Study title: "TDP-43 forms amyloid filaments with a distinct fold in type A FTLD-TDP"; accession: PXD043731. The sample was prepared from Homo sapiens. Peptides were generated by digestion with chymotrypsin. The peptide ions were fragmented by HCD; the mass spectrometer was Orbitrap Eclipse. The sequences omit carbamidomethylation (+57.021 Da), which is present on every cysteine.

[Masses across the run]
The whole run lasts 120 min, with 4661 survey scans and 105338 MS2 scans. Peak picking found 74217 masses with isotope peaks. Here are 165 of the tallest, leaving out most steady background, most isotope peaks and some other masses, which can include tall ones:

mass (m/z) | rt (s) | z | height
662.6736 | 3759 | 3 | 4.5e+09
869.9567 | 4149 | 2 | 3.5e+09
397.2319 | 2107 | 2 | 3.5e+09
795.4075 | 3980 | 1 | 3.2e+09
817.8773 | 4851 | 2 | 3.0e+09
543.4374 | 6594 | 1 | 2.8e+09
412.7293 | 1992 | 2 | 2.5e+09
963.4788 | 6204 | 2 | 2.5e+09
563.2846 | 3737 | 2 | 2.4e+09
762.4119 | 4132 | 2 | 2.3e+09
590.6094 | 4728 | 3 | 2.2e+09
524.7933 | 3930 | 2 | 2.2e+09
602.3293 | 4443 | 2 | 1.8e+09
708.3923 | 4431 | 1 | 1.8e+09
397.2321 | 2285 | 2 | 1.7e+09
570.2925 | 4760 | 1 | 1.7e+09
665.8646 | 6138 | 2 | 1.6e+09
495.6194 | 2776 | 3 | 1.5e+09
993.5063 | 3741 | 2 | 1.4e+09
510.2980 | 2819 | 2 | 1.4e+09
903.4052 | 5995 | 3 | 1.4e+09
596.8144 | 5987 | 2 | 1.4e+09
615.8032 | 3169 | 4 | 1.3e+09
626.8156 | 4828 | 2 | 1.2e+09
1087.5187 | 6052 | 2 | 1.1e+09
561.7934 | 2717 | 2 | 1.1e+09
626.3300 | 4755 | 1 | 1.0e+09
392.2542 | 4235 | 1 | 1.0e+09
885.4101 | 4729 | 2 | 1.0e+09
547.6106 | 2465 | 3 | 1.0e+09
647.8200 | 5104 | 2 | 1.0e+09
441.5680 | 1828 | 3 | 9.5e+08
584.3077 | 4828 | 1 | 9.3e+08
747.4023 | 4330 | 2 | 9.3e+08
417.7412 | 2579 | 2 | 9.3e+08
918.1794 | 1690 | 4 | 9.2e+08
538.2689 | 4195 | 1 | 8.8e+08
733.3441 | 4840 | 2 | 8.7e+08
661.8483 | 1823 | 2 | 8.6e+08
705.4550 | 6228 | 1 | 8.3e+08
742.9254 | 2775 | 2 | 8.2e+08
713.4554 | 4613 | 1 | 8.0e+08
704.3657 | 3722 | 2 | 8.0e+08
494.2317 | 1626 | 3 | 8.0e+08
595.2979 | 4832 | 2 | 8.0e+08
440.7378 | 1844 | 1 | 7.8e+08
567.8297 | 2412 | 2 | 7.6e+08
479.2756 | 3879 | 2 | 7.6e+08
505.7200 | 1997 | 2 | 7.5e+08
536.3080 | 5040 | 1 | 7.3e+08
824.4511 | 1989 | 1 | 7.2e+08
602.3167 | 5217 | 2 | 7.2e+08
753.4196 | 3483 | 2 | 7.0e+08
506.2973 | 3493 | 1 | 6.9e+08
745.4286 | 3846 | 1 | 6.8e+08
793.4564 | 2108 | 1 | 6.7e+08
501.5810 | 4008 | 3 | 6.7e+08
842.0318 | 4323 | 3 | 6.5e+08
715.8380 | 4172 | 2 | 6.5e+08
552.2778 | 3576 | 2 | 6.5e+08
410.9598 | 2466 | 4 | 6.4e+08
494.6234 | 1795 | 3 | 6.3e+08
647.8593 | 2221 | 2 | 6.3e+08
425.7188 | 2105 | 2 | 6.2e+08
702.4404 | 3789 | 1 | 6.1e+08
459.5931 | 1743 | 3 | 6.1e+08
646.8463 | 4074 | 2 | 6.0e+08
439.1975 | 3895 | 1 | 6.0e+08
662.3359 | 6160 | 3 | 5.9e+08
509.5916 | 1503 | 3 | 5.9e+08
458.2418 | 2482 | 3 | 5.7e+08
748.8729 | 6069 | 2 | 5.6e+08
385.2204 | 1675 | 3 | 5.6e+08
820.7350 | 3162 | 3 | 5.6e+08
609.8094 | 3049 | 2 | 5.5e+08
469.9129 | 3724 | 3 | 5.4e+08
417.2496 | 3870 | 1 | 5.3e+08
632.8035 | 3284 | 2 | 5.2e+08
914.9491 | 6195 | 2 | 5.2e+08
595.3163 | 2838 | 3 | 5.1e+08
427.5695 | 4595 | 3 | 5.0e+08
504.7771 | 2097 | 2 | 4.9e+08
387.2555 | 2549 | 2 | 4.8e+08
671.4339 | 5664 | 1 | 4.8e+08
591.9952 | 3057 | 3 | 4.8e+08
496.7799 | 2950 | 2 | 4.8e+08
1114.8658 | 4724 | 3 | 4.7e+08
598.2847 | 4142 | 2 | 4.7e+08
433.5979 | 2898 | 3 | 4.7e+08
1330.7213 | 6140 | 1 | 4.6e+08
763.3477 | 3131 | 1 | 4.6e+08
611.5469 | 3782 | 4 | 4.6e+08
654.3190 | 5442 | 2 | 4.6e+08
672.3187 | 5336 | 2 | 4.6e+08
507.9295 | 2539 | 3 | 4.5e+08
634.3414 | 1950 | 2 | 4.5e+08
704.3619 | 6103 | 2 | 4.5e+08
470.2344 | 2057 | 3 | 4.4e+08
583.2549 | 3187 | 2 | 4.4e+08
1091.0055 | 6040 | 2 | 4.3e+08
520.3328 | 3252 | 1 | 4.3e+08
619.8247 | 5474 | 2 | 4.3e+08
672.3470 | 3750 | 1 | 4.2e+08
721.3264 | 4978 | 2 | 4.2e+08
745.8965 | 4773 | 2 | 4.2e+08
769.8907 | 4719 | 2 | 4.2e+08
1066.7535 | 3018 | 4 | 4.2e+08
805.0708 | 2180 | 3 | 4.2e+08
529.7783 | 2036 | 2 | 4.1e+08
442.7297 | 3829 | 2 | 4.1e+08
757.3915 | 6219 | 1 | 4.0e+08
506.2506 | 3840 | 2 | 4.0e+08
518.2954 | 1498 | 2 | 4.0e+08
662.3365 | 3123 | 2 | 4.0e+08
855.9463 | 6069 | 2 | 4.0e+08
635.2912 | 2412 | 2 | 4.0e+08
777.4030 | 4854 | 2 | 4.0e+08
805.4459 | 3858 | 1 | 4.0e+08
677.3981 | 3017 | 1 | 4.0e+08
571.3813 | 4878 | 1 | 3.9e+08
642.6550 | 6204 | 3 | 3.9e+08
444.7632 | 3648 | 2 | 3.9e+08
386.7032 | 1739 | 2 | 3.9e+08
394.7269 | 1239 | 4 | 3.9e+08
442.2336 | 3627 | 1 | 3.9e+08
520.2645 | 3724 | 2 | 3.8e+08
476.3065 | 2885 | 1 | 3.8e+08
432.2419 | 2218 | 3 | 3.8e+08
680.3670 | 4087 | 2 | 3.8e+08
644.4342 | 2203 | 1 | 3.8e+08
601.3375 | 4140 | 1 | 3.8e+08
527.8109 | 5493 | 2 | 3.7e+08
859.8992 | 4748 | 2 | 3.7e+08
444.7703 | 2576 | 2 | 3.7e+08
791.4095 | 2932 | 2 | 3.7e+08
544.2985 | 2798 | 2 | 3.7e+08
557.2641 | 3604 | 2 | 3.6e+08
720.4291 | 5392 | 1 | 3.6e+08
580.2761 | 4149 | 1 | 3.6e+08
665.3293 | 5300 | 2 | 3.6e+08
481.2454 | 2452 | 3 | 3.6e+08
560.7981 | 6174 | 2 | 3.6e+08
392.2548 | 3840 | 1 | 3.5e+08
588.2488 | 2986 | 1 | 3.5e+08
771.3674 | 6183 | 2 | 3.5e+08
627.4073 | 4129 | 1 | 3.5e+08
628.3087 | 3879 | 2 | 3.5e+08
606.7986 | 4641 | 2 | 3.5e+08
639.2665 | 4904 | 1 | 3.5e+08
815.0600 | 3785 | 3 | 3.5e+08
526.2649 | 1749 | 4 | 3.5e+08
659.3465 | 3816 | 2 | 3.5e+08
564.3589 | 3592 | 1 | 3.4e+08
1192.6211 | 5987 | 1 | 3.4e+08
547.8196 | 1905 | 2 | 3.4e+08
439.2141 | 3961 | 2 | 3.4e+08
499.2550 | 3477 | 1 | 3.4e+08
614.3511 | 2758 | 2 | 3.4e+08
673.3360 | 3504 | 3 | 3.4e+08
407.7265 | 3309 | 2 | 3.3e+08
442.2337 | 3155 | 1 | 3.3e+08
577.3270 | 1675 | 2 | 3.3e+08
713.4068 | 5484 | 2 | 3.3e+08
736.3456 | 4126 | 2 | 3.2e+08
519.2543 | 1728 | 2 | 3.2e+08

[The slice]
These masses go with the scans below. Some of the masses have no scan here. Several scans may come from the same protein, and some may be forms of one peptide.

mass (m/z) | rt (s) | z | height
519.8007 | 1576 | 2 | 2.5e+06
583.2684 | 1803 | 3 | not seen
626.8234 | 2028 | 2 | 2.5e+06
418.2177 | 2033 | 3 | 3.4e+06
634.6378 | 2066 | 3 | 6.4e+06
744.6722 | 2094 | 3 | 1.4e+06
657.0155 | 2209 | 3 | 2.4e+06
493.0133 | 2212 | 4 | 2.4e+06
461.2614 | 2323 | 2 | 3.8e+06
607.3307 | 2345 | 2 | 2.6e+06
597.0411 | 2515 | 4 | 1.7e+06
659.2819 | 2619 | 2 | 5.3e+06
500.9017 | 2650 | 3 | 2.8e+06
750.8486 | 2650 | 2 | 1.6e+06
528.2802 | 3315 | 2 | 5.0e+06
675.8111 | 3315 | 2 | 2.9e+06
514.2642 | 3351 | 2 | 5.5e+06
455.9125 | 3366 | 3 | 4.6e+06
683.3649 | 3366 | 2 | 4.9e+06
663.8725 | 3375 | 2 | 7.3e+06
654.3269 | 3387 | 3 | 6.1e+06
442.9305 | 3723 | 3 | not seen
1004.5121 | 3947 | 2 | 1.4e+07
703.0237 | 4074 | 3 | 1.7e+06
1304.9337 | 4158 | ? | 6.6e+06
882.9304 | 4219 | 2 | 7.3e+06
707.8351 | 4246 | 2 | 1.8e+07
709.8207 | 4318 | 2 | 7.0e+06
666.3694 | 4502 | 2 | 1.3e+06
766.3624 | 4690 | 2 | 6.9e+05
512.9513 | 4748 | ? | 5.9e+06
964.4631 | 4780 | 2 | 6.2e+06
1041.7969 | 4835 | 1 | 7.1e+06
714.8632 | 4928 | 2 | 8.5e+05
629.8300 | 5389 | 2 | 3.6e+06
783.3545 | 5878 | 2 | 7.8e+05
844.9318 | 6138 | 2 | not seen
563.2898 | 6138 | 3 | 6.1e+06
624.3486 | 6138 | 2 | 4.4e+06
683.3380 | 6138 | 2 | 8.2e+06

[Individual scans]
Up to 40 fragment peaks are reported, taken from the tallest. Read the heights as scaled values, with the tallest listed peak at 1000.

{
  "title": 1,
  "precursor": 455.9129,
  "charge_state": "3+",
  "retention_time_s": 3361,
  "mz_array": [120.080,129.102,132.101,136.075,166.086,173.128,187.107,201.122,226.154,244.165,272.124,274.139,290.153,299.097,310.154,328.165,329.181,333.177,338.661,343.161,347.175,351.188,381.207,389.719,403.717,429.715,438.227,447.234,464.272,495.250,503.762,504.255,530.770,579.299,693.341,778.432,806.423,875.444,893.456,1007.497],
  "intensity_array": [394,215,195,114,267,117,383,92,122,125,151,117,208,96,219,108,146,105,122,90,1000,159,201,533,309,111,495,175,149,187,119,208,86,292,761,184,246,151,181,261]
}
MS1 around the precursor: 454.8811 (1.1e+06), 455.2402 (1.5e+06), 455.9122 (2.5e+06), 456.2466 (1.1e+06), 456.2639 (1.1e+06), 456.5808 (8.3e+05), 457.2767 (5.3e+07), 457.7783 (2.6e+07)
Peak assignments: y1 +L 132.101, b3 +RGH 351.188, b4 +L 464.272, b5 +D 579.299, b5^2 290.153, b6 +N 693.341, b6^2 347.175, b7 +I 806.423, b7^2 403.717, b8 +S 893.456, b8^2 447.234, b9 +N 1007.497, b9^2 504.255, b3-H2O 333.177, b6-NH3^2 338.661, b8-H2O 875.444, b8-H2O^2 438.227, b9-H2O^2 495.250, a7 778.432, int(IS-CO) 173.128, int(IS) 201.122, int(LDN) 343.161
Match: RGHLDNISNNLL
Confidence in the match: 99%
Not ruled out: none in contention
Protein: Aconitate hydratase, mitochondrial (ACO2, Q99798)

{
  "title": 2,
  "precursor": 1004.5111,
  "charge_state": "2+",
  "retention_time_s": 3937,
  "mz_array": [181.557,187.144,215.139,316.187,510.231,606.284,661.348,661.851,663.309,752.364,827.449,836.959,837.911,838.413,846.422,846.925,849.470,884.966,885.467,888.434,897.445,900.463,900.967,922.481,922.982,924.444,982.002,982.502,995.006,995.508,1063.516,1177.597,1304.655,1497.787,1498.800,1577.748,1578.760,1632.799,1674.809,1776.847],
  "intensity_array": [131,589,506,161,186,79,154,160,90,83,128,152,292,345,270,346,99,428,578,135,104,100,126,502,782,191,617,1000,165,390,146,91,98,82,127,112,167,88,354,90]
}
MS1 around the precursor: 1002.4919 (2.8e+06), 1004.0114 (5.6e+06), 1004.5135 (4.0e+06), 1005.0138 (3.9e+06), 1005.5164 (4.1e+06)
Peak assignments: y4 510.231, y6 +IE 752.364, y8 +AT 924.444, y11^2 +QIR 661.348, y15^2 846.422, b2 +TI 215.139, b3 +T 316.187, b14 1497.787, b15^2 +R 827.449, b16^2 +D 884.966, y9-NH3 1063.516, y11-NH3 1304.655, y14-NH3 1577.748, y15-NH3 1674.809, y15-NH3^2 837.911, y16-NH3^2 888.434, a2 187.144, precursor-H2O^2 995.006, precursor-NH3^2 995.508, y11^2 M+1 661.851, y15-NH3^2 M+1 838.413, y15^2 M+1 846.925, b16^2 M+1 885.467, b14 M+1 1498.800, y14-NH3 M+1 1578.760
Match: TITPGSEQIRATIERDGY selected as M+1
Confidence in the match: 90%
Not ruled out: none in contention
Protein: Aconitate hydratase, mitochondrial (ACO2, Q99798)

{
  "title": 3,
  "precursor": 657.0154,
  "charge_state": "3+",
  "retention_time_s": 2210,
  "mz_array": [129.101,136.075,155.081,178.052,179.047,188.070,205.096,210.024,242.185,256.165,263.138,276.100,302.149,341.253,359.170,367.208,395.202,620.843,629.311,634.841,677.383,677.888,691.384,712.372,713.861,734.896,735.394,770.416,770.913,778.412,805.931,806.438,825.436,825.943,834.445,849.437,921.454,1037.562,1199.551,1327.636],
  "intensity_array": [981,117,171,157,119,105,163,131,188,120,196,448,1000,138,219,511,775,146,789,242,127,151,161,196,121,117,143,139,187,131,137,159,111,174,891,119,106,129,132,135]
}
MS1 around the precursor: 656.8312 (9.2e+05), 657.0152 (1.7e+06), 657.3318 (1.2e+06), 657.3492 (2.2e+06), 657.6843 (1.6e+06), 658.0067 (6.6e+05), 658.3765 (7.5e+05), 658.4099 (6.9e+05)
Peak assignments: y1 +W 205.096, y2 +P 302.149, y3 +G 359.170, b2 +IK 242.185, b3 +V 341.253, b11^2 634.841, b12^2 +I 691.384, b13^2 +S 734.896, b14^2 +A 770.416, b15^2 +A 805.931, b16^2 +G 834.445, b16-H2O^2 825.436, b13^2 M+1 735.394, b14^2 M+1 770.913, b15^2 M+1 806.438, b16-H2O^2 M+1 825.943
Match: IKVKGKCTTDHISAAGPW
Confidence in the match: 98%
Not ruled out: none in contention
Protein: Aconitate hydratase, mitochondrial (ACO2, Q99798)

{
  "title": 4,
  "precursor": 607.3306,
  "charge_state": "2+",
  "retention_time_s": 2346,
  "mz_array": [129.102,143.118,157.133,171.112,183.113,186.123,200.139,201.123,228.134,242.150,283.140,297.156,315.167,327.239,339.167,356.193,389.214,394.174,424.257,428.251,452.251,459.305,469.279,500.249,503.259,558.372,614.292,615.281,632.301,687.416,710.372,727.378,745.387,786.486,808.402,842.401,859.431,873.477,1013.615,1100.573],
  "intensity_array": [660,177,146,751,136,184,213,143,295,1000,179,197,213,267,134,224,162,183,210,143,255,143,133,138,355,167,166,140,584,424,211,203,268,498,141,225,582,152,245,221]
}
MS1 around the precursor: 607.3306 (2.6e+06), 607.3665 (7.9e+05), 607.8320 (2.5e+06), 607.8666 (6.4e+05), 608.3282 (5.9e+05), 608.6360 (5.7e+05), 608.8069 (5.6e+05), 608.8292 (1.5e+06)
Peak assignments: y4 389.214, y5 +N 503.259, y6 +E 632.301, y7 +I 745.387, y8 +N 859.431, y11 +GAI 1100.573, b2 +IG 171.112, b3 +A 242.150, b5 +IN 469.279, y3-NH3 315.167, y6-H2O 614.292, y6-NH3 615.281, y7-H2O 727.378, y8-NH3 842.401, b5-NH3 452.251, a2 143.118, int(GK) 186.123, int(KA) 200.139, int(IN) 228.134, int(GAIN) 356.193
Match: IGAINIENGKAN
Confidence in the match: 99%
Not ruled out: none in contention
Protein: Aconitate hydratase, mitochondrial (ACO2, Q99798)

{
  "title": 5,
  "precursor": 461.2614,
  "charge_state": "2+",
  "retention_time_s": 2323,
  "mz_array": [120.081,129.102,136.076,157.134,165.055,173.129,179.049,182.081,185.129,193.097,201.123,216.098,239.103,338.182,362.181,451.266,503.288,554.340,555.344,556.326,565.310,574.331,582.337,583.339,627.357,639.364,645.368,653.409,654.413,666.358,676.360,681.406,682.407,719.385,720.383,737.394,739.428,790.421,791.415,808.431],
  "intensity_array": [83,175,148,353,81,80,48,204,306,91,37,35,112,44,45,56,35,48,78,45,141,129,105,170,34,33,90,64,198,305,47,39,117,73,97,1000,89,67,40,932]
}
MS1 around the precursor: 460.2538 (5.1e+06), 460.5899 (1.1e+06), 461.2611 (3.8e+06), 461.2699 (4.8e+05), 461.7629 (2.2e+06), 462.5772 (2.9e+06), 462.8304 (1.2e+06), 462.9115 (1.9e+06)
Peak assignments: y1 +Y 182.081, y2 +R 338.182, y3 +I 451.266, y4 +N 565.310, y5 +T 666.358, y6 +A 737.394, y7 +A 808.431, b2 +IA 185.129, y6-H2O 719.385, y7-H2O 790.421, a2 157.134, int(TN) 216.098, immonium Y 136.076
Match: IAATNIRY
Confidence in the match: 99%
Not ruled out: none in contention
Protein: RNA cytidine acetyltransferase (NAT10, Q9H0A0)

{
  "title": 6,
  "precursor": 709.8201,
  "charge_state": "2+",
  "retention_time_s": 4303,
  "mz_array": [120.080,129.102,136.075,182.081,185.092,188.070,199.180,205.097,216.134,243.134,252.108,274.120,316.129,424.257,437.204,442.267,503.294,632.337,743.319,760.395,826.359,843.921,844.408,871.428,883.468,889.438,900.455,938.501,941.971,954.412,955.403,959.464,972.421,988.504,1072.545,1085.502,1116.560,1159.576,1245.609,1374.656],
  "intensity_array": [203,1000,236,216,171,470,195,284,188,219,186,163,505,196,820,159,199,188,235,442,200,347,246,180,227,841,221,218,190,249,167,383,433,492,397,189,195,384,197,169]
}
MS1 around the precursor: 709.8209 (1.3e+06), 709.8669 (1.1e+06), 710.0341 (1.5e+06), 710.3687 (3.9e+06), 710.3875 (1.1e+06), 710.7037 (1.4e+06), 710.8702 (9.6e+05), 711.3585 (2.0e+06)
Peak assignments: y1 +W 205.097, b2 +NH 252.108, b6 743.319, b8 +TQ 972.421, b9 +I 1085.502, y2-H2O 316.129, b7-H2O 826.359, b8-H2O 954.412, b8-NH3 955.403, immonium F 120.080
Match: NHTFNETQIEW
Confidence in the match: 99%
Not ruled out: none in contention
Protein: Aconitate hydratase, mitochondrial (ACO2, Q99798)

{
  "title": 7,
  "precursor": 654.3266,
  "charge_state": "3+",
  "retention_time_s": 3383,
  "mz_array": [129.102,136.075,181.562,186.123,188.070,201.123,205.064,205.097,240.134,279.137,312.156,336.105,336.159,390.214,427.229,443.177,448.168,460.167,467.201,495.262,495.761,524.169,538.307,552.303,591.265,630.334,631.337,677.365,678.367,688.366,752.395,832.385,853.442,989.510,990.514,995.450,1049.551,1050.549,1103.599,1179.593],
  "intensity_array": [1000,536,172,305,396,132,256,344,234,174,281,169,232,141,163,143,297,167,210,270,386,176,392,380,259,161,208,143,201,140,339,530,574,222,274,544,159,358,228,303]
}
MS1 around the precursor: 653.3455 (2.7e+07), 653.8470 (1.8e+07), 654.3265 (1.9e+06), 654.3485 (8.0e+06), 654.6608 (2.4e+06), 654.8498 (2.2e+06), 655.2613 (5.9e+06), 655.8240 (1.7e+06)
Peak assignments: y7 752.395, y8 +T 853.442, y8^2 427.229, b3 +KFN 390.214, b7 832.385, b8 +Y 995.450, y6-H2O 677.365, int(PETD) 443.177, immonium Y 136.075
Match: KFNPETDYLTGTDGKKF
Confidence in the match: 90%
Not ruled out: none in contention
Protein: Aconitate hydratase, mitochondrial (ACO2, Q99798)

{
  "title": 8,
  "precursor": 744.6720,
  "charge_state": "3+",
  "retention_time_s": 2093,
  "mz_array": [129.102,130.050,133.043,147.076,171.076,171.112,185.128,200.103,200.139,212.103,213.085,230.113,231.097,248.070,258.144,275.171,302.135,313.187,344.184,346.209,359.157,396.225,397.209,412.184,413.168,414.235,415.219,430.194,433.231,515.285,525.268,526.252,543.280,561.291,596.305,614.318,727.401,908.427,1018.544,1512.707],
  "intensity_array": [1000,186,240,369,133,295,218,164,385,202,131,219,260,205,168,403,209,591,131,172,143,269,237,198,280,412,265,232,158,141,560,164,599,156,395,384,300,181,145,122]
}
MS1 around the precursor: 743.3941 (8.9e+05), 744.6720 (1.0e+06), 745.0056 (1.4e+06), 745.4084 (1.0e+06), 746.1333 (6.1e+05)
Peak assignments: y1 +Q 147.076, y2 +K 275.171, y3 +A 346.209, y10 1018.544, y14 1512.707, b2 +IG 171.112, b3 +S 258.144, y1-NH3 130.050, immonium C(cam) 133.043
Match: IGSCTNSSYEDMGRSAAVAKQ
Confidence in the match: 90%
Not ruled out: none in contention
Protein: Aconitate hydratase, mitochondrial (ACO2, Q99798)

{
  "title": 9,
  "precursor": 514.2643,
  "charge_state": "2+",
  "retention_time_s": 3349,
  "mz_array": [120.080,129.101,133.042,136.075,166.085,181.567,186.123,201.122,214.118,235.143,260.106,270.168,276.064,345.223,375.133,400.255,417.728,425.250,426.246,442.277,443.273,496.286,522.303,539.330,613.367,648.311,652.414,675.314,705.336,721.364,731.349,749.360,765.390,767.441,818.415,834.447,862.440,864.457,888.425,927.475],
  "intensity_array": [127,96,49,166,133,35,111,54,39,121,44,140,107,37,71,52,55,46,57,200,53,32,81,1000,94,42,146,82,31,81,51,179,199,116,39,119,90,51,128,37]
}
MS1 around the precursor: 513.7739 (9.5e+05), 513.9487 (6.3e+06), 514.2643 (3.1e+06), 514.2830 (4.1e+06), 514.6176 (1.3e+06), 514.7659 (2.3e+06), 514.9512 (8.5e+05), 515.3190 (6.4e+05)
Peak assignments: y1 +F 166.085, y6 765.390, y7 +V 864.457, b5 648.311, b6 +T 749.360, b7 +L 862.440, b6-H2O 731.349, a2 235.143, a6 721.364, a7 834.447, immonium F 120.080, immonium Y 136.075
Match: YVNRDTLF
Confidence in the match: 99%
Not ruled out: none in contention
Protein: RNA cytidine acetyltransferase (NAT10, Q9H0A0)

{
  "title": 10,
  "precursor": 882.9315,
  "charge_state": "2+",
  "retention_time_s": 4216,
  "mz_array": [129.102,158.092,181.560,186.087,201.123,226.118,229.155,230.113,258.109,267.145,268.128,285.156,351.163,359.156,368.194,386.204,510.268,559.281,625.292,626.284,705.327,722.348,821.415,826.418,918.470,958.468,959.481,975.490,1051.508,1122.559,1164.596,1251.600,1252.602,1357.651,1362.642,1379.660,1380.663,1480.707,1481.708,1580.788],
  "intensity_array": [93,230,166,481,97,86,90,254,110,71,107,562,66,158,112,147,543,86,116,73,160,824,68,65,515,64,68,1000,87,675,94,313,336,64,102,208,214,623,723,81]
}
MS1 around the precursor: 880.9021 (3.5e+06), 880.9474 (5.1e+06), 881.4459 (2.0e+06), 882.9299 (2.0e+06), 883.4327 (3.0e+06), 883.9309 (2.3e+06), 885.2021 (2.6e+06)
Peak assignments: y4 510.268, y5 +D 625.292, y6 +P 722.348, y7 +V 821.415, y8 +P 918.470, y9 +G 975.490, y10 +F 1122.559, y11 +E 1251.600, y12 +Q 1379.660, y13 +T 1480.707, b2 +NA 186.087, b3 +V 285.156, b4 +T 386.204, y6-NH3 705.327, y9-NH3 958.468, y12-NH3 1362.642, b3-H2O 267.145, b3-NH3 268.128, b4-H2O 368.194, b6-NH3 626.284, a2 158.092, int(VT) 201.123, int(TQ) 230.113, int(QE) 258.109, int(TQE) 359.156, y11 M+1 1252.602, y12 M+1 1380.663, y13 M+1 1481.708
Match: NAVTQEFGPVPDTARY
Confidence in the match: 99%
Not ruled out: none in contention
Protein: Aconitate hydratase, mitochondrial (ACO2, Q99798)

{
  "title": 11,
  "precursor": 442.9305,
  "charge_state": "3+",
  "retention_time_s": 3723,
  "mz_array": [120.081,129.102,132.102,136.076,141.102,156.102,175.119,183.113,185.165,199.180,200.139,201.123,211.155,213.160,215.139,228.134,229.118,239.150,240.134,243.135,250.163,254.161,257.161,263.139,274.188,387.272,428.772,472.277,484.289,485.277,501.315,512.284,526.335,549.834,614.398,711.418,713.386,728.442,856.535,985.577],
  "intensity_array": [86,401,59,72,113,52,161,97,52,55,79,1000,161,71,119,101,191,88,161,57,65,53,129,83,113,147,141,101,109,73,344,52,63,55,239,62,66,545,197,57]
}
Peak assignments: y1 +R 175.119, y2 +V 274.188, y3 +I 387.272, y4 +N 501.315, y5 +I 614.398, y6 +N 728.442, y7 +K 856.535, y7^2 428.772, y8 +E 985.577, y9^2 +L 549.834, b2 +DL 229.118, b6 713.386, y2-NH3 257.161, y4-NH3 484.289, y6-NH3 711.418, a2 201.123, int(IV-CO) 185.165, int(NI-CO) 200.139, int(IV) 213.160, int(LE-CO) 215.139, int(NI) 228.134, int(LE) 243.135
Match: DLLEKNINIVR
Confidence in the match: 99%
Not ruled out: none in contention
Protein: Aconitate hydratase, mitochondrial (ACO2, Q99798)

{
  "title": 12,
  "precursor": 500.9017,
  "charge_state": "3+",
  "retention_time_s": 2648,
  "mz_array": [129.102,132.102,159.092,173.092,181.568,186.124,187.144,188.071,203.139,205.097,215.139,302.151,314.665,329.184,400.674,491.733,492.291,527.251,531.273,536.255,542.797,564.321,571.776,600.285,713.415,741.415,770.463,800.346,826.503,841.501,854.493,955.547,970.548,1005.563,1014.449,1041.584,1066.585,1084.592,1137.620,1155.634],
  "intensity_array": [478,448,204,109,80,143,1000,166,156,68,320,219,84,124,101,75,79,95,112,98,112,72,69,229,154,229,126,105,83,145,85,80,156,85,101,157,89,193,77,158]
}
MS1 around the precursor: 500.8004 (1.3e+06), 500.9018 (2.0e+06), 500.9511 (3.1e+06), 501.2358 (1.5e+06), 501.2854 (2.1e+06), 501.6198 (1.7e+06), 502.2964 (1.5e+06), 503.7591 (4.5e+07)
Relative to scan 3, the neutral mass is about 468.34 Da lighter. The peaks in common include scan 3's y1 and y2. Shifted by that mass, divided by the ion's charge: that scan's b11^2 to 400.674 (b7^2 here), b14^2 to 536.255 (b10^2 here), b16^2 to 600.285 (b12^2 here).
Peak assignments: y1 +W 205.097, y2 +P 302.151, b2 +GK 186.124, b7 800.346, b7^2 400.674, b10^2 +ISA 536.255, b11^2 +A 571.776, b12^2 +G 600.285, b9-H2O^2 491.733, b10-H2O^2 527.251, immonium W 159.092
Match: GKCTTDHISAAGPW
Confidence in the match: 90%
Not ruled out: none in contention
Protein: Aconitate hydratase, mitochondrial (ACO2, Q99798)

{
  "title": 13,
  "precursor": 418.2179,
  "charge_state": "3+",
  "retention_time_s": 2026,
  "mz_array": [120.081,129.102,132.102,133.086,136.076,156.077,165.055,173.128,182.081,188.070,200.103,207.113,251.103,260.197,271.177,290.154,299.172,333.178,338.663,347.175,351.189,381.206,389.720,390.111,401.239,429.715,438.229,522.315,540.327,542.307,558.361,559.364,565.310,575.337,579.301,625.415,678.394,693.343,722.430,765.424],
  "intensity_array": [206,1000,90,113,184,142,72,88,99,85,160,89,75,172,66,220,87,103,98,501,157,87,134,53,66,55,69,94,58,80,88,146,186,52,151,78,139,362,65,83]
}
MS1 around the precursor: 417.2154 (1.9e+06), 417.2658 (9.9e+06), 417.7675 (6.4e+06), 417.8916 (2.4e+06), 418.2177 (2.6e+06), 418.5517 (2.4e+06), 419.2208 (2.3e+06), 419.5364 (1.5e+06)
Relative to scan 1, the neutral mass is about 113.09 Da lighter. Recurring here: that scan's b3, b5, b5^2, b6, b6^2 and y1.
Peak assignments: y1 +L 132.102, b3 +RGH 351.189, b5 +LD 579.301, b5^2 290.154, b6 +N 693.343, b6^2 347.175, b3-H2O 333.178, b6-NH3^2 338.663, b8-H2O^2 438.229
Match: RGHLDNISNNL
Confidence in the match: 90%
Not ruled out: none in contention
Protein: Aconitate hydratase, mitochondrial (ACO2, Q99798)

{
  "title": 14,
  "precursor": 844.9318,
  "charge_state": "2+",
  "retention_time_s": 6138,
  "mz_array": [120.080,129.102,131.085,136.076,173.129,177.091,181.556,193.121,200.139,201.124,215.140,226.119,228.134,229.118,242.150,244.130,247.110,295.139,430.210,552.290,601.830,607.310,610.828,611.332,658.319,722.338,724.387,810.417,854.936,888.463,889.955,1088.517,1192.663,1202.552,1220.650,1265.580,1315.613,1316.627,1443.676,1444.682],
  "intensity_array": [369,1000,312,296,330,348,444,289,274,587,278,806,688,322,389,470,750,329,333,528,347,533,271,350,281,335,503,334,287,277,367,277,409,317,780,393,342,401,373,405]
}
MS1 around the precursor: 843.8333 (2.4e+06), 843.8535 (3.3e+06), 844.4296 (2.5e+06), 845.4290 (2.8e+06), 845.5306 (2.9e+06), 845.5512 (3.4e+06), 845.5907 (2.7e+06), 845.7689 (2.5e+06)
Peak assignments: b2 +DK 244.130, b3 +W 430.210, b10 1202.552, b11 +L 1315.613, b11^2 658.319, b12 +Q 1443.676, b12^2 722.338, b2-H2O 226.119, b11 M+1 1316.627, b12 M+1 1444.682
Match: DKWDGKDLEDLQIL selected as M+1
Confidence in the match: 80%
Not ruled out: another sequence or form (20%)
Protein: Aconitate hydratase, mitochondrial (ACO2, Q99798), if the peptide is right

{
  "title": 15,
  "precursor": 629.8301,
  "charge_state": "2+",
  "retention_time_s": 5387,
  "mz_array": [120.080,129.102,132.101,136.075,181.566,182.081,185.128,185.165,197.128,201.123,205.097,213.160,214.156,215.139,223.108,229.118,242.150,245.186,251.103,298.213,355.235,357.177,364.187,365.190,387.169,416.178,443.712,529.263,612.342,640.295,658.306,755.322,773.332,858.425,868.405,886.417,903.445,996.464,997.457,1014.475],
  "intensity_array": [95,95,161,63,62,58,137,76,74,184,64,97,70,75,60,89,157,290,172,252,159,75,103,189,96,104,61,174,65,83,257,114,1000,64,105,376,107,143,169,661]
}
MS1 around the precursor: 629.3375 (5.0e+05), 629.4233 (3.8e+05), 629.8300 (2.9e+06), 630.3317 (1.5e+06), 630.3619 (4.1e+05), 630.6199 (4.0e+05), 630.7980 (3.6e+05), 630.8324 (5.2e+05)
Peak assignments: y1 +L 132.101, y2 +I 245.186, b4 416.178, b5 +L 529.263, b6 +E 658.306, b7 +D 773.332, b7^2 387.169, b8 +L 886.417, b8^2 443.712, b9 +Q 1014.475, y3-H2O 355.235, b6-H2O 640.295, b7-H2O 755.322, b8-H2O 868.405, b9-H2O 996.464, b9-NH3 997.457, a8 858.425, int(DL-CO) 201.123, int(LQ-CO) 214.156, int(DL) 229.118, int(LQ) 242.150, int(DLQ) 357.177
Match: DGKDLEDLQIL
Confidence in the match: 99%
Not ruled out: none in contention
Protein: Aconitate hydratase, mitochondrial (ACO2, Q99798)

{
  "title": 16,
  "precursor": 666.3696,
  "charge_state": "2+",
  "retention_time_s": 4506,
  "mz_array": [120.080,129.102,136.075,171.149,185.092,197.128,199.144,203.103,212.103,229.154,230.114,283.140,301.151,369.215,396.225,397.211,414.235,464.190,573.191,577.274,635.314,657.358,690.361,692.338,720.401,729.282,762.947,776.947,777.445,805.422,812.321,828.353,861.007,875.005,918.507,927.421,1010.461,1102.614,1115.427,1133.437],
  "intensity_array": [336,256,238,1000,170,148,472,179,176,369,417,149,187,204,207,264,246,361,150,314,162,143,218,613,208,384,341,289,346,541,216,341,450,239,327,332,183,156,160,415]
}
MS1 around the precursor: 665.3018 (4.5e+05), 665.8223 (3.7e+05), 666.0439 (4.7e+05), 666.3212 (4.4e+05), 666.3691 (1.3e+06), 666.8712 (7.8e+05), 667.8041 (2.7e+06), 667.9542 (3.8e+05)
Peak assignments: y2 +PL 229.154, y6 635.314, y7 +G 692.338, y8 +I 805.422, y9 +I 918.507, b2 +QT 230.114, b3 +A 301.151, b4 +I 414.235, b2-H2O 212.103, b3-H2O 283.140, b4-H2O 396.225, b4-NH3 397.211, b8-NH3 777.445, precursor-H2O^2 657.358
Match: QTAIIIGPDGHPL
Confidence in the match: 99%
Not ruled out: none in contention
Protein: Zinc finger Y-chromosomal protein (ZFY, P08048) (or a close relative)

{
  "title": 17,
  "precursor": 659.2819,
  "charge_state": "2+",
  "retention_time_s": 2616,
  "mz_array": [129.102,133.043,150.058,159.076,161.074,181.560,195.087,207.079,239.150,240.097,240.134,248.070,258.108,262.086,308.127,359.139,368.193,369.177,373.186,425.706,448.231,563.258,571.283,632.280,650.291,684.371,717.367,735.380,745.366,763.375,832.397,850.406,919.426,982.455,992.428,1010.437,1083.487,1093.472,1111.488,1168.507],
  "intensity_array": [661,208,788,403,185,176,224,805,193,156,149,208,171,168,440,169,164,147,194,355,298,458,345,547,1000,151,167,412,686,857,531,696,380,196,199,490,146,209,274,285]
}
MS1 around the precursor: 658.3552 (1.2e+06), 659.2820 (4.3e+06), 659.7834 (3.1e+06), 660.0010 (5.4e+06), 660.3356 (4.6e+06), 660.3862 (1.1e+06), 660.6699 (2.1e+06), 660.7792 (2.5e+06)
Peak assignments: y1 +M 150.058, y2 +G 207.079, y3 +T 308.127, b2 +HG 195.087, b5 +PGV 448.231, b6 +D 563.258, b7 +S 650.291, b8 +I 763.375, b9 +S 850.406, b9^2 425.706, b10 +C 1010.437, b11 +T 1111.488, b12 +G 1168.507, b7-H2O 632.280, b8-H2O 745.366, b8-H2O^2 373.186, b9-H2O 832.397, b10-H2O 992.428, b11-H2O 1093.472, a8 735.380, a11 1083.487, int(TG) 159.076, int(SC) 248.070, int(CT) 262.086, int(PGVD) 369.177, immonium C(cam) 133.043
Match: HGPGVDSISCTGM
Confidence in the match: 99%
Not ruled out: none in contention
Protein: Aconitate hydratase, mitochondrial (ACO2, Q99798)

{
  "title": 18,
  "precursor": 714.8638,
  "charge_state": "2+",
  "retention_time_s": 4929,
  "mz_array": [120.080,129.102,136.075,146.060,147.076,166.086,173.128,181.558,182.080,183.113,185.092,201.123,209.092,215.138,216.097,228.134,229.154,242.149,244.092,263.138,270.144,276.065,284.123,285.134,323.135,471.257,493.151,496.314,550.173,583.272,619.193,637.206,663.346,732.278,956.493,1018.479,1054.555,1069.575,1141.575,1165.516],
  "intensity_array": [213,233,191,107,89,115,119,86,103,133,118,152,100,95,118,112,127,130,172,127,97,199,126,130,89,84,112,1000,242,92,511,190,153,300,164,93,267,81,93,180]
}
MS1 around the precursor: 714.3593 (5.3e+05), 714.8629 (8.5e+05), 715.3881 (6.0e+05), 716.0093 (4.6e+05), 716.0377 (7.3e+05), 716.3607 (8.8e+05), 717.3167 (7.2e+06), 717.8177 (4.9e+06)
Peak assignments: y1 +F 166.086, y8 956.493, b2 +VT 201.123, b2-H2O 183.113, b3-H2O 270.144, a2 173.128, immonium F 120.080
Match: VTSPSPDNLHTLF selected as M+1
Confidence in the match: 80%
Not ruled out: another sequence or form (20%)
Protein: RNA cytidine acetyltransferase (NAT10, Q9H0A0), if the peptide is right

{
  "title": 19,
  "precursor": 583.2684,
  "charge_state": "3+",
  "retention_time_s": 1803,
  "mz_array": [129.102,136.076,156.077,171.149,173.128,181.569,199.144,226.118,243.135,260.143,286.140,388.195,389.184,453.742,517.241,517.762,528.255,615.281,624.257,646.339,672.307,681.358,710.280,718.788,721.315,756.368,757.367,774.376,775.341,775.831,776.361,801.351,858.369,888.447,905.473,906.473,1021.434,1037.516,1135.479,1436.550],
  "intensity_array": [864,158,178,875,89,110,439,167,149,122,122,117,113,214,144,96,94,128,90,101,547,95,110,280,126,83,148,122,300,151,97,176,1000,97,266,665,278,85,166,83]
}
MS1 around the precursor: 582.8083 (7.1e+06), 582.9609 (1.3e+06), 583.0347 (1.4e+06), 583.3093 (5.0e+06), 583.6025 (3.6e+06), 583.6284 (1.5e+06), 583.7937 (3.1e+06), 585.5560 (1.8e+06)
Peak assignments: y1 +H 156.077, y4 +SRE 528.255, y5 +S 615.281, y6 +G 672.307, y7 +E 801.351, y8 +G 858.369, y9 +Y 1021.434, y10 +N 1135.479, y13^2 +GDE 718.788, b2 +VV 199.144, y11-NH3^2 624.257, y13-NH3^2 710.280, a2 171.149, int(IGD) 286.140, int(GSSR) 388.195, immonium Y 136.076
Match: VVIGDENYGEGSSREH
Confidence in the match: 99%
Not ruled out: none in contention
Protein: Aconitate hydratase, mitochondrial (ACO2, Q99798)

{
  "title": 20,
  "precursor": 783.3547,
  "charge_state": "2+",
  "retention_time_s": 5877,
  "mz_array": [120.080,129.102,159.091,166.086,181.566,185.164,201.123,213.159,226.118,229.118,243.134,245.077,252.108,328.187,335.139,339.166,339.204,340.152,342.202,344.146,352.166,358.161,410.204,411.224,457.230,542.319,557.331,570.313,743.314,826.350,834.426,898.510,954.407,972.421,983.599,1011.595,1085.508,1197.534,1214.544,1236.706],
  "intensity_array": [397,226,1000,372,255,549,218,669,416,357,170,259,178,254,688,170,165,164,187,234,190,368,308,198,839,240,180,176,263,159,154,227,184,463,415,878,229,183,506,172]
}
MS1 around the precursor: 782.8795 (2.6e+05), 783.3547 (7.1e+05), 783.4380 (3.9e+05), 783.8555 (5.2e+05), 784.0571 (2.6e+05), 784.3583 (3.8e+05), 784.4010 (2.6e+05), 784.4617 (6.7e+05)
Against scan 6, this peptide measures about 147.07 Da heavier. Shared peaks include scan 6's b2, b6, b8 and b9. Shifted by that mass: scan 6's y1 to 352.166 (y2 here).
Peak assignments: y1 +F 166.086, y2 +W 352.166, b2 +NH 252.108, b6 743.314, b8 +TQ 972.421, b9 +I 1085.508, b10 +E 1214.544, b7-H2O 826.350, b8-H2O 954.407, b10-NH3 1197.534, immonium F 120.080, immonium W 159.091
Match: NHTFNETQIEWF
Confidence in the match: 99%
Not ruled out: none in contention
Protein: Aconitate hydratase, mitochondrial (ACO2, Q99798)

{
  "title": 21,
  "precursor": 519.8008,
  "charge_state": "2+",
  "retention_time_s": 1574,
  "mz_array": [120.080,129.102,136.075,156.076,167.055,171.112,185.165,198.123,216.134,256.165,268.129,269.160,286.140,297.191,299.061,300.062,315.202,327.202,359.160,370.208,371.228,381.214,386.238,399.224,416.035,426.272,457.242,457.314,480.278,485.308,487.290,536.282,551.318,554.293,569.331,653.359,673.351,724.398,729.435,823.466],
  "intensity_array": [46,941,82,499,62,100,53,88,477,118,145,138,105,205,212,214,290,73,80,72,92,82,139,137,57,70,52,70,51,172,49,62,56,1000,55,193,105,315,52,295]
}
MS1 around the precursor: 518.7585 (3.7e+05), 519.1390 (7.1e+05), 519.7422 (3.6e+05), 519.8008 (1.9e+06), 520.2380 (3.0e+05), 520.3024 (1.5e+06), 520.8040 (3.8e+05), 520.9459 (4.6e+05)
Peak assignments: y1 +H 156.076, y2 +I 269.160, y3 +T 370.208, y4 +S 457.242, y5 +P 554.293, y6 +V 653.359, y7 +A 724.398, y8 +V 823.466, b2 +SK 216.134, b3 +V 315.202, b4 +A 386.238, b5 +V 485.308, y5-H2O 536.282, b2-H2O 198.123, b3-H2O 297.191, a5 457.314, int(VA) 171.112, int(PST-H2O) 268.129, int(PST) 286.140, int(PSTI) 399.224
Match: SKVAVPSTIH
Confidence in the match: 99%
Not ruled out: none in contention
Protein: Aconitate hydratase, mitochondrial (ACO2, Q99798)

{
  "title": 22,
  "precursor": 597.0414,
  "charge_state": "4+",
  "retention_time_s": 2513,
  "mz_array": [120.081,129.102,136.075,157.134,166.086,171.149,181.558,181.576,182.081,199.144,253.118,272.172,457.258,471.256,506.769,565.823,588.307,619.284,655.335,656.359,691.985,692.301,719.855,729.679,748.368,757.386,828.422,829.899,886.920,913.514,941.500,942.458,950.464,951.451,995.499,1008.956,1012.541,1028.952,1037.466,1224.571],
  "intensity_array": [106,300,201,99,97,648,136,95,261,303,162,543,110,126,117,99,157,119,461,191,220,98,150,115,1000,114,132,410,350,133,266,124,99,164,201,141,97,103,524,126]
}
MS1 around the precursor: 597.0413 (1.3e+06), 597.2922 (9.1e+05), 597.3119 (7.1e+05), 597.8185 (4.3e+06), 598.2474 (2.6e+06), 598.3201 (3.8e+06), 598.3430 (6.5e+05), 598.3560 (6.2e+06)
Peak assignments: y2 +PR 272.172, y12^2 655.335, y13^2 +E 719.855, y14^2 +G 748.368, y15^2 +Y 829.899, y16^2 +N 886.920, y17^2 +E 951.451, y18^2 +D 1008.956, y19^2 +G 1037.466, y19^3 691.985, y20^3 +I 729.679, b2 +VV 199.144, y19-NH3^2 1028.952, a2 171.149, immonium Y 136.075
Match: VVIGDENYGEGSSREHAALEPR
Confidence in the match: 90%
Not ruled out: none in contention
Protein: Aconitate hydratase, mitochondrial (ACO2, Q99798)

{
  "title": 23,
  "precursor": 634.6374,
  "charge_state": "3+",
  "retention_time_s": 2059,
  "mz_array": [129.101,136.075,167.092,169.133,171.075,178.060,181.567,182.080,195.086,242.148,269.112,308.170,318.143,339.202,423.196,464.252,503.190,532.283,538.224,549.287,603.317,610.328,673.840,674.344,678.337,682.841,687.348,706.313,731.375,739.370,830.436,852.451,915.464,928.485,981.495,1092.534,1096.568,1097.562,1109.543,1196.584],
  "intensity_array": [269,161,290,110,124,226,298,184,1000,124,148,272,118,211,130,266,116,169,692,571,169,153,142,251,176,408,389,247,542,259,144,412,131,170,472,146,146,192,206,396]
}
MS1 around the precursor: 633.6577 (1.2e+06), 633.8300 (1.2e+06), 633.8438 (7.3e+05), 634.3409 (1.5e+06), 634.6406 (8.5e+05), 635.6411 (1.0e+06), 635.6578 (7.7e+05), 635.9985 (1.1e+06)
Peak assignments: y1 +Y 182.080, y2 +S 269.112, y5 +RGK 610.328, y6 +E 739.370, y7 +I 852.451, y8 +E 981.495, y9 +Q 1109.543, y10 +S 1196.584, y12^2 +PA 682.841, b2 +GH 195.086, b3 +L 308.170, b4 +D 423.196, b5 +D 538.224, b6^2 +P 318.143, b7 +A 706.313, y9-NH3 1092.534, y12-H2O^2 673.840, a2 167.092, immonium Y 136.075
Match: GHLDDPASQEIERGKSY
Confidence in the match: 99%
Not ruled out: none in contention
Protein: Aconitate hydratase, mitochondrial (ACO2, Q99798)

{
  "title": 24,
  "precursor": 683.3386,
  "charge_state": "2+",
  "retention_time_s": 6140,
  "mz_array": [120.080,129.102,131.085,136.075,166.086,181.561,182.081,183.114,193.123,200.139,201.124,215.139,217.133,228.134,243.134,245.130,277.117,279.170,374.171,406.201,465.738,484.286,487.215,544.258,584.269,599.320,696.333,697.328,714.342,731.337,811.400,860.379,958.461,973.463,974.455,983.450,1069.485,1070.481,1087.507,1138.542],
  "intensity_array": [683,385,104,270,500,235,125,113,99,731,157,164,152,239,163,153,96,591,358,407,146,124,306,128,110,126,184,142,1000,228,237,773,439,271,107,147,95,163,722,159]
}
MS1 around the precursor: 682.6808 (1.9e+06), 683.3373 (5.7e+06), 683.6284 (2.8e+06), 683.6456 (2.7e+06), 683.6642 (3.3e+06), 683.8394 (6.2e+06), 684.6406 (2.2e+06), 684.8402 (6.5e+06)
Peak assignments: y1 +F 166.086, y2 +L 279.170, y9 1138.542, b2 +NI 228.134, b4 +KQ 484.286, b5 +D 599.320, b6 +D 714.342, b7 +P 811.400, b7^2 406.201, b8 +F 958.461, b9 +E 1087.507, b9^2 544.258, b6-H2O 696.333, b9-H2O 1069.485, b9-NH3 1070.481, a2 200.139, int(EL-CO) 215.139, int(PF-CO) 217.133, int(EL) 243.134, int(PF) 245.130, int(FE) 277.117, int(PFE) 374.171, int(KQDD) 487.215, immonium F 120.080
Match: NIKQDDPFELF
Confidence in the match: 99%
Not ruled out: none in contention
Protein: RNA cytidine acetyltransferase (NAT10, Q9H0A0)

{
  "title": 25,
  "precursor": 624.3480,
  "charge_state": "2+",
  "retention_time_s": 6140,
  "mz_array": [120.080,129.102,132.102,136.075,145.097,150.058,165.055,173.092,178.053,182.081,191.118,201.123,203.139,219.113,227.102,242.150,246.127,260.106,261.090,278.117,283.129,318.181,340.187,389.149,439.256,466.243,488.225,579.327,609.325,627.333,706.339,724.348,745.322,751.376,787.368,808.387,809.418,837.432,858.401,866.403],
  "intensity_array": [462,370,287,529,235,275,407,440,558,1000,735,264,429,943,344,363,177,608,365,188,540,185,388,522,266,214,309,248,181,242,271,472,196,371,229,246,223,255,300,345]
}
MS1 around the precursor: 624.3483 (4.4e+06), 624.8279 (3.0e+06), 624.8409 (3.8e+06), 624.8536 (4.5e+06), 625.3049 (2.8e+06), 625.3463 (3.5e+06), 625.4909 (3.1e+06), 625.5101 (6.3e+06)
Peak assignments: y1 +L 132.102, y2 +A 203.139, b2 +AF 219.113, b3 +V 318.181, a2 191.118, int(PEI) 340.187, int(PEIV) 439.256, immonium F 120.080
Match: AFVTSPEIVTAL
Confidence in the match: 40%
Not ruled out: another sequence or form (60%)
Protein: Aconitate hydratase, mitochondrial (ACO2, Q99798), if the peptide is right

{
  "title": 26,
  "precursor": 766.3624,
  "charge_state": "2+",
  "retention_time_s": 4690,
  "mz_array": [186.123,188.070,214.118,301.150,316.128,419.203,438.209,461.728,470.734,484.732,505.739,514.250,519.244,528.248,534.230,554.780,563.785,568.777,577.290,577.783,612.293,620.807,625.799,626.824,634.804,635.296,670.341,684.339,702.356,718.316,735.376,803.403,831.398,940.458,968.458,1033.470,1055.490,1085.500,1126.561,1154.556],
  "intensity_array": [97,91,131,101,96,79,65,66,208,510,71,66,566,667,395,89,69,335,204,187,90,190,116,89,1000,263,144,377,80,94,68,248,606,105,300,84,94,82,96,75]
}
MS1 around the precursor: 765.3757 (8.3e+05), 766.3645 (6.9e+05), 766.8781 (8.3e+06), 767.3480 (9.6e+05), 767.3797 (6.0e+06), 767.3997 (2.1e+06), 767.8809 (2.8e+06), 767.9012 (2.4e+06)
Peak assignments: b9 1085.500, y2-H2O 316.128
Match: LNHTFNETQIEW
Confidence in the match: 60%
Not ruled out: another sequence or form (40%)
Protein: Aconitate hydratase, mitochondrial (ACO2, Q99798), if the peptide is right

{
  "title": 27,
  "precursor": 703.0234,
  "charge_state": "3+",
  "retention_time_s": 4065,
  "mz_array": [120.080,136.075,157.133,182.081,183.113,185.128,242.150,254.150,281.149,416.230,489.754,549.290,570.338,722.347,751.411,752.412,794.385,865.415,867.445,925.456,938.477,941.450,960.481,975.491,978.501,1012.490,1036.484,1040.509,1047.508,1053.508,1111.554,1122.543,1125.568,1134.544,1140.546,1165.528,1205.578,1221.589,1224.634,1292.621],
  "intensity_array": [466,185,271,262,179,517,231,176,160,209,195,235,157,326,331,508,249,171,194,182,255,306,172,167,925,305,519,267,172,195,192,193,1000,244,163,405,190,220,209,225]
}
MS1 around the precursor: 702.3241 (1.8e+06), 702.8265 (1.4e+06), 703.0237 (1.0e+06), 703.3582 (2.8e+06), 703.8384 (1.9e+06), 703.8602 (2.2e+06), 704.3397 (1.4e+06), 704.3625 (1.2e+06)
Compared with scan 10, this peptide measures about 342.20 Da heavier. Recurring here: scan 10's y6, y9 and y10.
Peak assignments: y1 +Y 182.081, y6 722.347, y9 +GPV 975.491, y10 +F 1122.543, immonium F 120.080, immonium Y 136.075
Match: SVRNAVTQEFGPVPDTARY
Confidence in the match: 60%
Not ruled out: another sequence or form (40%)
Protein: Aconitate hydratase, mitochondrial (ACO2, Q99798), if the peptide is right

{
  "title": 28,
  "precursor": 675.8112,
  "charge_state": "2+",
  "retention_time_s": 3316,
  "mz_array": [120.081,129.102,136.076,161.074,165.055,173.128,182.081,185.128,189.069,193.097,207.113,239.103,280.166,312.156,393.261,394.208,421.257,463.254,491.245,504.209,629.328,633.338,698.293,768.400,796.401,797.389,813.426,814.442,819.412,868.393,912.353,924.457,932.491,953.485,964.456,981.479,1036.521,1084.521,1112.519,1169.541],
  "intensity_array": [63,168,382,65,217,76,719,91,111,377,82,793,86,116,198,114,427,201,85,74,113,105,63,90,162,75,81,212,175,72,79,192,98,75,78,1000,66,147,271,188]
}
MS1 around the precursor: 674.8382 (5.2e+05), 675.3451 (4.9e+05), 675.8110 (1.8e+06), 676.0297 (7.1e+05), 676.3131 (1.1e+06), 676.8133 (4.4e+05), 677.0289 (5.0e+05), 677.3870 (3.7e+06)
Peak assignments: y1 +Y 182.081, y2 +G 239.103, b2 +IA 185.128, b4 +VH 421.257, b6 +PD 633.338, b7 +Y 796.401, b8 +Q 924.457, b9 +G 981.479, b9^2 491.245, b10 +M 1112.519, b11 +G 1169.541, y8-H2O 912.353, b9-NH3 964.456, a4 393.261, a7 768.400, a9 953.485, a10 1084.521, int(GM-CO) 161.074, int(GM) 189.069, int(PDYQ) 504.209, immonium Y 136.076
Match: IAVHPDYQGMGY
Confidence in the match: 99%
Not ruled out: none in contention
Protein: RNA cytidine acetyltransferase (NAT10, Q9H0A0)

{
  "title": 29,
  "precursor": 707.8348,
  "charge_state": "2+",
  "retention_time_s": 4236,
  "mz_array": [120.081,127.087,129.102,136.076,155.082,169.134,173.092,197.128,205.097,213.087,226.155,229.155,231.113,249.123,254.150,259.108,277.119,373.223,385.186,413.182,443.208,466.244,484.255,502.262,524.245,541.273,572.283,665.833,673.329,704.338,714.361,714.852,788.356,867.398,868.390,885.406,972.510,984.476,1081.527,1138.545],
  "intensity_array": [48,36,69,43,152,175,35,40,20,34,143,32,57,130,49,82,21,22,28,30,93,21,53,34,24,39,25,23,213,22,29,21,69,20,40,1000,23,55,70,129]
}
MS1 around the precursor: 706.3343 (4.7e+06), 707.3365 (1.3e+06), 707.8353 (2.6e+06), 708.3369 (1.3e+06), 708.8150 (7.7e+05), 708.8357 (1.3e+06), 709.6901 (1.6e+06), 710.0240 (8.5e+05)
Peak assignments: y4 572.283, y5 +T 673.329, y6 +D 788.356, y7 +P 885.406, y7^2 443.208, y8 +V 984.476, y9 +P 1081.527, y9^2 541.273, y10 +G 1138.545, b2 +EF 277.119, y7-H2O 867.398, y7-NH3 868.390, b2-H2O 259.108, b4-H2O 413.182, a2 249.123, int(GP-CO) 127.087, int(GP) 155.082, int(PV-CO) 169.134, int(TA) 173.092, int(PV) 197.128, int(FG) 205.097, int(PD) 213.087, int(GPV) 254.150, int(PDTARY) 704.338, immonium F 120.081, immonium Y 136.076
Match: EFGPVPDTARYY
Confidence in the match: 99%
Not ruled out: none in contention
Protein: Aconitate hydratase, mitochondrial (ACO2, Q99798)

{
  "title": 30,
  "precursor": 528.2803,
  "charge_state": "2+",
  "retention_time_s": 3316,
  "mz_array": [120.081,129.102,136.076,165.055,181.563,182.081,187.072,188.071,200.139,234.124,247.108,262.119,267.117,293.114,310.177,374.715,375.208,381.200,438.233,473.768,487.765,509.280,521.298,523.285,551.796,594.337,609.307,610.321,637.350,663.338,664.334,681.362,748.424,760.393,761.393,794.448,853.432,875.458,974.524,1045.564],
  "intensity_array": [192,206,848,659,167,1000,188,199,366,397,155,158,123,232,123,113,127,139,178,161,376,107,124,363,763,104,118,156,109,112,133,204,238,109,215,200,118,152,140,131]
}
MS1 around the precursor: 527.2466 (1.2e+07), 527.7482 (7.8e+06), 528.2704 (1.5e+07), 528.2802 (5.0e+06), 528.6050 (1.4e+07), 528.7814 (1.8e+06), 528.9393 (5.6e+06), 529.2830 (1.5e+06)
Peak assignments: y1 +Y 182.081, y2 +K 310.177, y4 +GA 438.233, y5 +A 509.280, y6 +T 610.321, y7 +A 681.362, y8 +L 794.448, b2 +NF 262.119, b3 +L 375.208, y7-H2O 663.338, y7-NH3 664.334, a2 234.124, int(AK) 200.139, immonium F 120.081, immonium Y 136.076
Match: NFLATAGAKY
Confidence in the match: 99%
Not ruled out: none in contention
Protein: Aconitate hydratase, mitochondrial (ACO2, Q99798)

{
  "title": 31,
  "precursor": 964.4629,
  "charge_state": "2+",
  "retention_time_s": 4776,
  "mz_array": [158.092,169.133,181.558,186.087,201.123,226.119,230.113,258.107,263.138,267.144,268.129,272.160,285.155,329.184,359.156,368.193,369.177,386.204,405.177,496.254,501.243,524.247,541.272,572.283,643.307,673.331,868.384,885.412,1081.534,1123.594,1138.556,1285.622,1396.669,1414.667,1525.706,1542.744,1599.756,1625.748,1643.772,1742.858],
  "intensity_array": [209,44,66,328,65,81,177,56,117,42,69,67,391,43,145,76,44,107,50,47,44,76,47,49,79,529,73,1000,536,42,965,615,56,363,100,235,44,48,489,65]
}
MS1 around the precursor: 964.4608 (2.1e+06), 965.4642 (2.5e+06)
Against scan 10, the neutral mass is about 163.06 Da heavier. The peaks in common include that scan's b2, b3 and b4. Moved by the same mass: that scan's y4 to 673.331 (y5 here), y6 to 885.412 (y7 here), y8 to 1081.534 (y9 here), y9 to 1138.556 (y10 here), y10 to 1285.622 (y11 here).
Peak assignments: y3 +RYY 501.243, y4 +A 572.283, y5 +T 673.331, y7 +PD 885.412, y9 +PV 1081.534, y9^2 541.272, y10 +G 1138.556, y11 +F 1285.622, y12 +E 1414.667, y14 +TQ 1643.772, b2 +NA 186.087, b3 +V 285.155, b4 +T 386.204, b6 +QE 643.307, y7-NH3 868.384, y12-H2O 1396.669, y13-NH3 1525.706, y14-H2O 1625.748, b3-H2O 267.144, b3-NH3 268.129, b4-H2O 368.193, b4-NH3 369.177, b5-H2O 496.254, a2 158.092, int(VT) 201.123, int(TQ) 230.113, int(QE) 258.107, int(AVT) 272.160, int(VTQ) 329.184, int(TQE) 359.156, int(QEF) 405.177
Match: NAVTQEFGPVPDTARYY
Confidence in the match: 99%
Not ruled out: none in contention
Protein: Aconitate hydratase, mitochondrial (ACO2, Q99798)

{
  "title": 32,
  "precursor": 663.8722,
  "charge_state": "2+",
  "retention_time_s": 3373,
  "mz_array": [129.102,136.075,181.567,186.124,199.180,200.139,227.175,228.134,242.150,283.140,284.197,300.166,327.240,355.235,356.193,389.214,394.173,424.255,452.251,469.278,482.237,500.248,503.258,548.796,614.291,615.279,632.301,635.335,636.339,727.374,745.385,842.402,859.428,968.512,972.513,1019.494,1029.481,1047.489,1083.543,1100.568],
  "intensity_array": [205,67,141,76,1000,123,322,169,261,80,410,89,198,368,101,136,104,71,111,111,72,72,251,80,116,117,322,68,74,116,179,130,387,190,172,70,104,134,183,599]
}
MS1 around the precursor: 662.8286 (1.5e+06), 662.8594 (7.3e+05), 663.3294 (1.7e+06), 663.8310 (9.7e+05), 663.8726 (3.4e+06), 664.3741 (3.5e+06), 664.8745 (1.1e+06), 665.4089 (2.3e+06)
Compared with scan 4, this peptide measures about 113.08 Da heavier. The peaks in common include that scan's y4, y5, y6, y7, y8 and y11. Shifted by that mass: that scan's b2 to 284.197 (b3 here), b3 to 355.235 (b4 here).
Peak assignments: y4 389.214, y5 +N 503.258, y6 +E 632.301, y7 +I 745.385, y8 +N 859.428, y9 +I 972.513, y11 +GA 1100.568, b2 +LI 227.175, b3 +G 284.197, b4 +A 355.235, y6-H2O 614.291, y6-NH3 615.279, y7-H2O 727.374, y8-NH3 842.402, y11-NH3 1083.543, a2 199.180, a4 327.240, int(GK) 186.124, int(KA) 200.139, int(IN) 228.134, int(IGA) 242.150, int(NGK) 300.166, int(GAIN) 356.193
Match: LIGAINIENGKAN
Confidence in the match: 99%
Not ruled out: none in contention
Protein: Aconitate hydratase, mitochondrial (ACO2, Q99798)

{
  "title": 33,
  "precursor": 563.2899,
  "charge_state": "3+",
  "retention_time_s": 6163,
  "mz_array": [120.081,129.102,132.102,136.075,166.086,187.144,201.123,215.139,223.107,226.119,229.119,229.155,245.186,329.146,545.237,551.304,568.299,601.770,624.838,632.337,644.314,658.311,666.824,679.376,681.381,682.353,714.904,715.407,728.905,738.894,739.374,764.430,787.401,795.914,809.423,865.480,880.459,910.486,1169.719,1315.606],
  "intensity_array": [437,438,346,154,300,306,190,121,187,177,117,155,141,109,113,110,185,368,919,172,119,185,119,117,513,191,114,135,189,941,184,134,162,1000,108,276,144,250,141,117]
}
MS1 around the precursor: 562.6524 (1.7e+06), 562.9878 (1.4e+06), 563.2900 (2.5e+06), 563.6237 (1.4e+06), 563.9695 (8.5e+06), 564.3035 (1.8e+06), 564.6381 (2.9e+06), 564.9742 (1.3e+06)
Against scan 15, the neutral mass is about 429.20 Da heavier. The peaks in common include that scan's y1 and y2. Shifted by that mass, divided by the ion's charge: that scan's b7^2 to 601.770 (b10^2 here), b8 to 1315.606 (b11 here), b8^2 to 658.311 (b11^2 here).
Peak assignments: y1 +L 132.102, y2 +I 245.186, b4 545.237, b10^2 601.770, b11 +L 1315.606, b11^2 658.311, b2-H2O 226.119
Match: DKWDGKDLEDLQIL
Confidence in the match: 90%
Not ruled out: none in contention
Protein: Aconitate hydratase, mitochondrial (ACO2, Q99798)

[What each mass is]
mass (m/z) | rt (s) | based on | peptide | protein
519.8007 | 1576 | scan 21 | SKVAVPSTIH | ACO2
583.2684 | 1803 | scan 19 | VVIGDENYGEGSSREH | ACO2
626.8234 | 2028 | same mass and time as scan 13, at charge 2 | RGHLDNISNNL | ACO2
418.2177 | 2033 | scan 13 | RGHLDNISNNL | ACO2
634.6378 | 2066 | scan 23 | GHLDDPASQEIERGKSY | ACO2
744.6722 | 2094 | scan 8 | IGSCTNSSYEDMGRSAAVAKQ | ACO2
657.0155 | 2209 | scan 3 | IKVKGKCTTDHISAAGPW | ACO2
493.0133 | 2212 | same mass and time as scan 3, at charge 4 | IKVKGKCTTDHISAAGPW | ACO2
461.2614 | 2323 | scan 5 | IAATNIRY | NAT10
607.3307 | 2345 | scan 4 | IGAINIENGKAN | ACO2
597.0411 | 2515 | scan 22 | VVIGDENYGEGSSREHAALEPR | ACO2
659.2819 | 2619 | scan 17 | HGPGVDSISCTGM | ACO2
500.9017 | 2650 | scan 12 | GKCTTDHISAAGPW | ACO2
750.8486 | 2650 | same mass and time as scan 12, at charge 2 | GKCTTDHISAAGPW | ACO2
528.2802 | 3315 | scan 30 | NFLATAGAKY | ACO2
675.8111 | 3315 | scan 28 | IAVHPDYQGMGY | NAT10
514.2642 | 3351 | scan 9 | YVNRDTLF | NAT10
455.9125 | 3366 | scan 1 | RGHLDNISNNLL | ACO2
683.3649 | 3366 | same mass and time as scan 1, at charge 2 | RGHLDNISNNLL | ACO2
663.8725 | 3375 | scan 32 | LIGAINIENGKAN | ACO2
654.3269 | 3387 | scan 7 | KFNPETDYLTGTDGKKF | ACO2
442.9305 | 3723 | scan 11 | DLLEKNINIVR | ACO2
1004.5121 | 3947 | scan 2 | TITPGSEQIRATIERDGY selected as M+1 | ACO2
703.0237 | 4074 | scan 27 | SVRNAVTQEFGPVPDTARY (uncertain) | ACO2, if the peptide is right
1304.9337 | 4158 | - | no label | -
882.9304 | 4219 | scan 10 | NAVTQEFGPVPDTARY | ACO2
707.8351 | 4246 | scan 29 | EFGPVPDTARYY | ACO2
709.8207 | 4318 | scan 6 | NHTFNETQIEW | ACO2
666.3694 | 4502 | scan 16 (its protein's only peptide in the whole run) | QTAIIIGPDGHPL | ZFY (or a close relative) (rests on one peptide)
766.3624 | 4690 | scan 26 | LNHTFNETQIEW (uncertain) | ACO2, if the peptide is right
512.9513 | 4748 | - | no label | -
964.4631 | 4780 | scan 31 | NAVTQEFGPVPDTARYY | ACO2
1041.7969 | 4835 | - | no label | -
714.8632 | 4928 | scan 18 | VTSPSPDNLHTLF selected as M+1 (uncertain) | NAT10, if the peptide is right
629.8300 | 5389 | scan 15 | DGKDLEDLQIL | ACO2
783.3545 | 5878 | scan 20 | NHTFNETQIEWF | ACO2
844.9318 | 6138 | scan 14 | DKWDGKDLEDLQIL selected as M+1 (uncertain) | ACO2, if the peptide is right
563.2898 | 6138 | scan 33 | DKWDGKDLEDLQIL | ACO2
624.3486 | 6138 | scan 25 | AFVTSPEIVTAL (only a guess) | ACO2, if the peptide is right
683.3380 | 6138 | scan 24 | NIKQDDPFELF | NAT10

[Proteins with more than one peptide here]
- Scans 1, 2, 3, 4, 6, 7, 8, 10, 11, 12, 13, 15, 17, 19, 20, 21, 22, 23, 29, 30, 31, 32 and 33: 23 peptides of Aconitate hydratase, mitochondrial (ACO2, Q99798). These scans cover residues 46-56, 72-88, 116-125, 152-161, 268-280, 382-402, 415-432, 506-522, 572-603, 607-630, 634-650, 658-679 and 755-766 of its 780 residues. Scans 14, 25, 26 and 27 may belong here too.
- Scans 5, 9, 24 and 28: 4 peptides of RNA cytidine acetyltransferase (NAT10, Q9H0A0). These scans cover residues 86-104, 509-516 and 629-640 of its 1025 residues. Scan 18 may belong here too.